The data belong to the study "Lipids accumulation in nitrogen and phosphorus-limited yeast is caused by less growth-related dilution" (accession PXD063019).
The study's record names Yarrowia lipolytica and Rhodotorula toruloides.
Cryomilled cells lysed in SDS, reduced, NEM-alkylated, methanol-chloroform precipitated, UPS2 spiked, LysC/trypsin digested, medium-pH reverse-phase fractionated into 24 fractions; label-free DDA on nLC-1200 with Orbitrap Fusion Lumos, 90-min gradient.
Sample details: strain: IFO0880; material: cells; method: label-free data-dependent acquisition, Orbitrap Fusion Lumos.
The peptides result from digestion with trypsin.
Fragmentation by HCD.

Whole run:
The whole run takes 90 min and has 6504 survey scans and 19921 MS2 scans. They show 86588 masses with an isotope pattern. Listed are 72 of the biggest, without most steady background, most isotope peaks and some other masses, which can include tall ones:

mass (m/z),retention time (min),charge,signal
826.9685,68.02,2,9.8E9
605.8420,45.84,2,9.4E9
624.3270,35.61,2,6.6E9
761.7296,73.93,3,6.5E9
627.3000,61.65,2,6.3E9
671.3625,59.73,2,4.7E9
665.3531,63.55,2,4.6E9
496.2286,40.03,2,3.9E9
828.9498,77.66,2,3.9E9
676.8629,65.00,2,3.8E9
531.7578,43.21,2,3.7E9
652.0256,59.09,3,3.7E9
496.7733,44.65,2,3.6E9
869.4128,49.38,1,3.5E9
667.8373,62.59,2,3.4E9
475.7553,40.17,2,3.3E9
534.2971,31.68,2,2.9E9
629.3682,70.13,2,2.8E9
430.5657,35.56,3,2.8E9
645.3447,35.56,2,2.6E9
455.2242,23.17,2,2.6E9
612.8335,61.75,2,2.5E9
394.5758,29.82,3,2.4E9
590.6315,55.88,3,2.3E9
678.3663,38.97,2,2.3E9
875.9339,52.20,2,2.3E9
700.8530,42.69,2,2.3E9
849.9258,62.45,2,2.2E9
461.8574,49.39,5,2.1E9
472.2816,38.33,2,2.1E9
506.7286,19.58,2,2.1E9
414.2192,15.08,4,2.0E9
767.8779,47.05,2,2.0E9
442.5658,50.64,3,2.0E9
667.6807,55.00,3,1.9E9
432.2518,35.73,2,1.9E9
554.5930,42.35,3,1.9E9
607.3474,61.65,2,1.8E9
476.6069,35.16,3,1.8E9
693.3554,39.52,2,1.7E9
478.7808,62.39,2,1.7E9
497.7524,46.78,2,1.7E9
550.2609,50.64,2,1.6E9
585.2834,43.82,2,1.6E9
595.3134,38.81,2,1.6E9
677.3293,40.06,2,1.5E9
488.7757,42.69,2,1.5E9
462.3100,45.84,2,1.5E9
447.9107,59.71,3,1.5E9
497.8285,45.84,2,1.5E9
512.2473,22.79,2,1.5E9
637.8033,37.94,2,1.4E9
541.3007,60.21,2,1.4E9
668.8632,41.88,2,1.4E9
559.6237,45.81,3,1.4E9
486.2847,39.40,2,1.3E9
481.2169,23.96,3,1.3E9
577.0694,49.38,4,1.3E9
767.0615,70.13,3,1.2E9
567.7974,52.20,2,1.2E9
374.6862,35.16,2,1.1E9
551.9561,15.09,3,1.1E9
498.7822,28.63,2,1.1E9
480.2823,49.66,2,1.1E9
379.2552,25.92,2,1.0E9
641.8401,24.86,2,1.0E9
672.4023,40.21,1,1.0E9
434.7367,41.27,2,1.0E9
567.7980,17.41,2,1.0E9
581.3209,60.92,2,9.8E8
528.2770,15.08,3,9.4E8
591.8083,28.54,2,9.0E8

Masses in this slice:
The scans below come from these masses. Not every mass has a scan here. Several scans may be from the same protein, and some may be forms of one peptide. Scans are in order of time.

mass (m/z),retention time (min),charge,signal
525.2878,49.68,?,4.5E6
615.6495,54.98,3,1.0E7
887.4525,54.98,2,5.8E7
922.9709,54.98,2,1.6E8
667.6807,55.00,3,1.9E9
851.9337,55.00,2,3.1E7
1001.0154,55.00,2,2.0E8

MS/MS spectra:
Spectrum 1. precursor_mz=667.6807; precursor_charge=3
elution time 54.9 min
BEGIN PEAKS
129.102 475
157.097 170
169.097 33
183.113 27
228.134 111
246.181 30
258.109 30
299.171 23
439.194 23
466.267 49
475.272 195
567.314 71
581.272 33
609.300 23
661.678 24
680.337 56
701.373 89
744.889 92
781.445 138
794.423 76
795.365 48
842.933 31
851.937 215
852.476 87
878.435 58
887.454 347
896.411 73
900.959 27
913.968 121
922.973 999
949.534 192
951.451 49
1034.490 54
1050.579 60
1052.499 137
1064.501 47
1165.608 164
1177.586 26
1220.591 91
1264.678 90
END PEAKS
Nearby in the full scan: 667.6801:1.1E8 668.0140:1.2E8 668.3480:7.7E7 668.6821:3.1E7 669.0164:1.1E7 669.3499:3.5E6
Rank 1: GVAADVSHVDTPAITTGYVK (0.99)
Annotated peaks:
m/z 922.973: y18(2+)
m/z 129.102: a2
m/z 887.454: y17(2+)
m/z 851.937: y16(2+)
m/z 475.272: y9(2+)
m/z 949.534: y9
m/z 157.097: b2
m/z 1165.608: y11
m/z 781.445: y7
m/z 1052.499: b11
m/z 913.968: y18-H2O(2+)
m/z 228.134: b3
m/z 744.889: y14(2+)
m/z 1220.591: b13
m/z 1264.678: y12
m/z 701.373: y13(2+)
m/z 852.476: y8
m/z 794.423: y15(2+)
m/z 567.314: y5
m/z 1050.579: y10
m/z 878.435: b18(2+)
m/z 1034.490: b11-H2O
m/z 951.451: b10
m/z 466.267: y4
m/z 169.097: int. PA
m/z 842.933: y16-H2O(2+)
m/z 258.109: int. AAD
m/z 246.181: y2
m/z 661.678: precursor-H2O(3+)
m/z 299.171: b4
m/z 439.194: int. DVSH

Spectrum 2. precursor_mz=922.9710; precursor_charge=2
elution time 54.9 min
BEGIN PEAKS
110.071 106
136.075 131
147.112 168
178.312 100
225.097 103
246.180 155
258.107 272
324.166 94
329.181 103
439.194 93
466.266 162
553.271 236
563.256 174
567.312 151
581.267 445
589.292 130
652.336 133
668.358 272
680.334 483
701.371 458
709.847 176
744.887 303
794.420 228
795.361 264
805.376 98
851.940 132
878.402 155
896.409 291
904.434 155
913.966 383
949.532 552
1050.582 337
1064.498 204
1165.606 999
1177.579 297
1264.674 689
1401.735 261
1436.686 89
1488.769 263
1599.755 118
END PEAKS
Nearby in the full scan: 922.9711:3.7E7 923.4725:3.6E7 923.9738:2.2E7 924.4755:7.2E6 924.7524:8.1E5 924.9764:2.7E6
Relative to scan 1, this peptide measures about 156.09 Da lighter. The two peak together, so the shorter may have broken off the longer in the ion source. The peaks in common include scan 1's y9, y10, y11, y12, y13(2+), y14(2+), y15(2+) and y16(2+). Moved by the same mass: scan 1's b10 to 795.361 (b8 here), b11 to 896.409 (b9 here), b13 to 1064.498 (b11 here).
Rank 1: AADVSHVDTPAITTGYVK (0.99)
Annotated peaks:
m/z 1165.606: y11
m/z 1264.674: y12
m/z 949.532: y9
m/z 680.334: b7
m/z 701.371: y13(2+)
m/z 581.267: b6
m/z 913.966: precursor-H2O(2+)
m/z 1050.582: y10
m/z 744.887: y14(2+)
m/z 1177.579: b12
m/z 896.409: b9
m/z 668.358: y6
m/z 258.107: b3
m/z 795.361: b8
m/z 1488.769: y14
m/z 1401.735: y13
m/z 553.271: a6
m/z 794.420: y15(2+)
m/z 1064.498: b11
m/z 709.847: b15-H2O(2+)
m/z 563.256: b6-H2O
m/z 147.112: y1
m/z 466.266: y4
m/z 878.402: b9-H2O
m/z 246.180: y2
m/z 567.312: y5
m/z 652.336: a7
m/z 851.940: y16(2+)
m/z 136.075: imm. Y
m/z 589.292: b12(2+)
m/z 1599.755: b16
m/z 110.071: imm. H
m/z 225.097: int. SH
m/z 324.166: int. VSH
m/z 439.194: int. DVSH
m/z 1436.686: b15

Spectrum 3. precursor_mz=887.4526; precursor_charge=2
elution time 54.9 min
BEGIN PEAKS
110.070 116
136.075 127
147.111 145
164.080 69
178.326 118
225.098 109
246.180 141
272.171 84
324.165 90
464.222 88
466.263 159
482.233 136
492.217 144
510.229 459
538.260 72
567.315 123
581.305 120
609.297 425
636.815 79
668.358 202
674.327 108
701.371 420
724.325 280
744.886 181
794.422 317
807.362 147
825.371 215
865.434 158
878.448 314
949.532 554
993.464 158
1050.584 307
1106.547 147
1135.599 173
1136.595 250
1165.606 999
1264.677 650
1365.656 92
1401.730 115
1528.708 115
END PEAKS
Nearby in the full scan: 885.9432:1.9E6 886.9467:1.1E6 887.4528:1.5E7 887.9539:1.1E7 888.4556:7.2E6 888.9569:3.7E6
Against scan 2, the neutral mass is about 71.04 Da lighter. The two peak together, so the shorter may have broken off the longer in the ion source. Shared peaks include scan 2's y9, y10, y11, y12, y13, y13(2+), y14(2+) and y15(2+). Shifted by that mass: scan 2's b6 to 510.229 (b5 here), b7 to 609.297 (b6 here), b8 to 724.325 (b7 here), b9 to 825.371 (b8 here), b11 to 993.464 (b10 here).
Rank 1: ADVSHVDTPAITTGYVK (0.99)
Annotated peaks:
m/z 1165.606: y11
m/z 1264.677: y12
m/z 949.532: y9
m/z 510.229: b5
m/z 609.297: b6
m/z 701.371: y13(2+)
m/z 794.422: y15(2+)
m/z 878.448: precursor-H2O(2+)
m/z 1050.584: y10
m/z 724.325: b7
m/z 825.371: b8
m/z 668.358: y6
m/z 744.886: y14(2+)
m/z 466.263: y4
m/z 993.464: b10
m/z 1106.547: b11
m/z 807.362: b8-H2O
m/z 147.111: y1
m/z 492.217: b5-H2O
m/z 246.180: y2
m/z 482.233: a5
m/z 136.075: imm. Y
m/z 567.315: y5
m/z 581.305: a6
m/z 110.070: imm. H
m/z 1401.730: y13
m/z 1528.708: b15
m/z 225.098: int. SH
m/z 674.327: b14-H2O(2+)
m/z 1365.656: b14
m/z 324.165: int. VSH

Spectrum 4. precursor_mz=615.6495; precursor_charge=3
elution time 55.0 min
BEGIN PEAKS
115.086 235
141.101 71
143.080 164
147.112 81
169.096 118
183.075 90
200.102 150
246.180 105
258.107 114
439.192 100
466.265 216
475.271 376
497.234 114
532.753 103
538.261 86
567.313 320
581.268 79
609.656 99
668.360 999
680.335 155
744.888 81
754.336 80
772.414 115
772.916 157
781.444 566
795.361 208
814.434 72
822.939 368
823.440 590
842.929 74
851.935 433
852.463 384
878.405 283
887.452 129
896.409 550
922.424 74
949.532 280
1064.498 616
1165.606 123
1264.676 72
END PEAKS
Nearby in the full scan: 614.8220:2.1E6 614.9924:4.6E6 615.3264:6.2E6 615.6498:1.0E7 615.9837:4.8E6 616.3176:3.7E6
The same neutral mass as scan 2, in a different charge state and at about the same time. Shared peaks include that scan's y4, y5, y6, y9, y11, y12, y14(2+) and y16(2+).
Rank 1: AADVSHVDTPAITTGYVK (0.99)
Annotated peaks:
m/z 668.360: y6
m/z 1064.498: b11
m/z 781.444: y7
m/z 896.409: b9
m/z 851.935: y16(2+)
m/z 475.271: y9(2+)
m/z 567.313: y5
m/z 878.405: b9-H2O
m/z 949.532: y9
m/z 115.086: a2
m/z 466.265: y4
m/z 795.361: b8
m/z 143.080: b2
m/z 680.335: b7
m/z 887.452: y17(2+)
m/z 1165.606: y11
m/z 169.096: int. PA
m/z 258.107: b3
m/z 497.234: b10(2+)
m/z 246.180: y2
m/z 532.753: b11(2+)
m/z 439.192: int. DVSH
m/z 147.112: y1
m/z 744.888: y14(2+)
m/z 581.268: b6
m/z 842.929: y16-H2O(2+)
m/z 1264.676: y12
m/z 141.101: int. PA-CO

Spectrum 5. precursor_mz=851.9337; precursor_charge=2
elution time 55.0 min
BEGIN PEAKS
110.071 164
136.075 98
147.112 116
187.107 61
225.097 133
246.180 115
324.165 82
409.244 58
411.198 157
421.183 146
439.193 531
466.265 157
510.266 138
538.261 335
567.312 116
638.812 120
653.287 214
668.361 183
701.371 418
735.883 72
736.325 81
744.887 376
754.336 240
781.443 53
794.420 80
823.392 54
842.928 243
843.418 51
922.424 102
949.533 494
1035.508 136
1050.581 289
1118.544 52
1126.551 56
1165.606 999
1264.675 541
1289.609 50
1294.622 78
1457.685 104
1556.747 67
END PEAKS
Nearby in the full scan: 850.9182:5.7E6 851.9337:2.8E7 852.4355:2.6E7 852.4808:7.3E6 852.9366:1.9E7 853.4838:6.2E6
Compared with scan 3, the neutral mass is about 71.04 Da lighter. The two peak together, so the shorter may have broken off the longer in the ion source. The peaks in common include scan 3's y6, y9, y10, y11, y12, y13(2+), y14(2+) and y15(2+). Moved by the same mass: scan 3's b5 to 439.193 (b4 here), b6 to 538.261 (b5 here), b7 to 653.287 (b6 here), b8 to 754.336 (b7 here), b10 to 922.424 (b9 here).
Rank 1: DVSHVDTPAITTGYVK (0.99)
Annotated peaks:
m/z 1165.606: y11
m/z 1264.675: y12
m/z 439.193: b4
m/z 949.533: y9
m/z 701.371: y13(2+)
m/z 744.887: y14(2+)
m/z 538.261: b5
m/z 1050.581: y10
m/z 842.928: precursor-H2O(2+)
m/z 754.336: b7
m/z 653.287: b6
m/z 668.361: y6
m/z 110.071: imm. H
m/z 411.198: a4
m/z 466.265: y4
m/z 421.183: b4-H2O
m/z 510.266: a5
m/z 1035.508: b10
m/z 225.097: int. SH
m/z 638.812: b13-H2O(2+)
m/z 567.312: y5
m/z 147.112: y1
m/z 246.180: y2
m/z 1457.685: b14
m/z 922.424: b9
m/z 136.075: imm. Y
m/z 324.165: int. VSH
m/z 736.325: b7-H2O
m/z 794.420: y15(2+)
m/z 1294.622: b13
m/z 735.883: y14-H2O(2+)
m/z 1556.747: b15
m/z 187.107: a2
m/z 409.244: y3
m/z 781.443: y7
m/z 1118.544: b11-H2O
m/z 843.418: precursor-NH3(2+)

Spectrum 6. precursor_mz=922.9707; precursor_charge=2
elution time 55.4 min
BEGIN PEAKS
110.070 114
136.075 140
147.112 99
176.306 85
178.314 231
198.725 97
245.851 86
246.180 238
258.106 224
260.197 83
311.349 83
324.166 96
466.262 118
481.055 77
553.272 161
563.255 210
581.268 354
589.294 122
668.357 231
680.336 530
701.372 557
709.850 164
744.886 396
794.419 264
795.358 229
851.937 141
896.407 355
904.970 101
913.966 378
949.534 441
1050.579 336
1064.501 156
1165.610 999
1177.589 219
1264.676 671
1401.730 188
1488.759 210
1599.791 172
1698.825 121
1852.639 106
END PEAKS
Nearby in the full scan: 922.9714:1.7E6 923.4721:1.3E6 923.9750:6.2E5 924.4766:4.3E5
Same neutral mass as scan 4, in a different charge state and at about the same time. Shared peaks include scan 4's y2, y4, y6, y9, y11, y12, y14(2+) and y16(2+).
Rank 1: AADVSHVDTPAITTGYVK (0.99)
Annotated peaks:
m/z 1165.610: y11
m/z 1264.676: y12
m/z 701.372: y13(2+)
m/z 680.336: b7
m/z 949.534: y9
m/z 744.886: y14(2+)
m/z 913.966: precursor-H2O(2+)
m/z 896.407: b9
m/z 581.268: b6
m/z 1050.579: y10
m/z 794.419: y15(2+)
m/z 246.180: y2
m/z 668.357: y6
m/z 795.358: b8
m/z 258.106: b3
m/z 1177.589: b12
m/z 1488.759: y14
m/z 563.255: b6-H2O
m/z 1401.730: y13
m/z 709.850: b15-H2O(2+)
m/z 553.272: a6
m/z 1064.501: b11
m/z 851.937: y16(2+)
m/z 136.075: imm. Y
m/z 589.294: b12(2+)
m/z 1698.825: b17
m/z 466.262: y4
m/z 110.070: imm. H
m/z 147.112: y1
m/z 324.166: int. VSH

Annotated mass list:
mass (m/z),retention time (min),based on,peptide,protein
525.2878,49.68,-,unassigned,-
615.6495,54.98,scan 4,AADVSHVDTPAITTGYVK,malate dehydrogenase (A0A2S9ZZA5)
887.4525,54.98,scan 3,ADVSHVDTPAITTGYVK,malate dehydrogenase (A0A2S9ZZA5)
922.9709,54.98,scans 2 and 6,AADVSHVDTPAITTGYVK,malate dehydrogenase (A0A2S9ZZA5)
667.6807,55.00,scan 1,GVAADVSHVDTPAITTGYVK,malate dehydrogenase (A0A2S9ZZA5)
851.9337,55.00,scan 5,DVSHVDTPAITTGYVK,malate dehydrogenase (A0A2S9ZZA5)
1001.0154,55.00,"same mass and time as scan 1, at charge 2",GVAADVSHVDTPAITTGYVK,malate dehydrogenase (A0A2S9ZZA5)

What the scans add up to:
- Scans 1, 2, 3, 4, 5 and 6: 4 peptides of malate dehydrogenase (AAT19DRAFT_10614, A0A2S9ZZA5). These scans cover residues 45-64 of its 338 residues.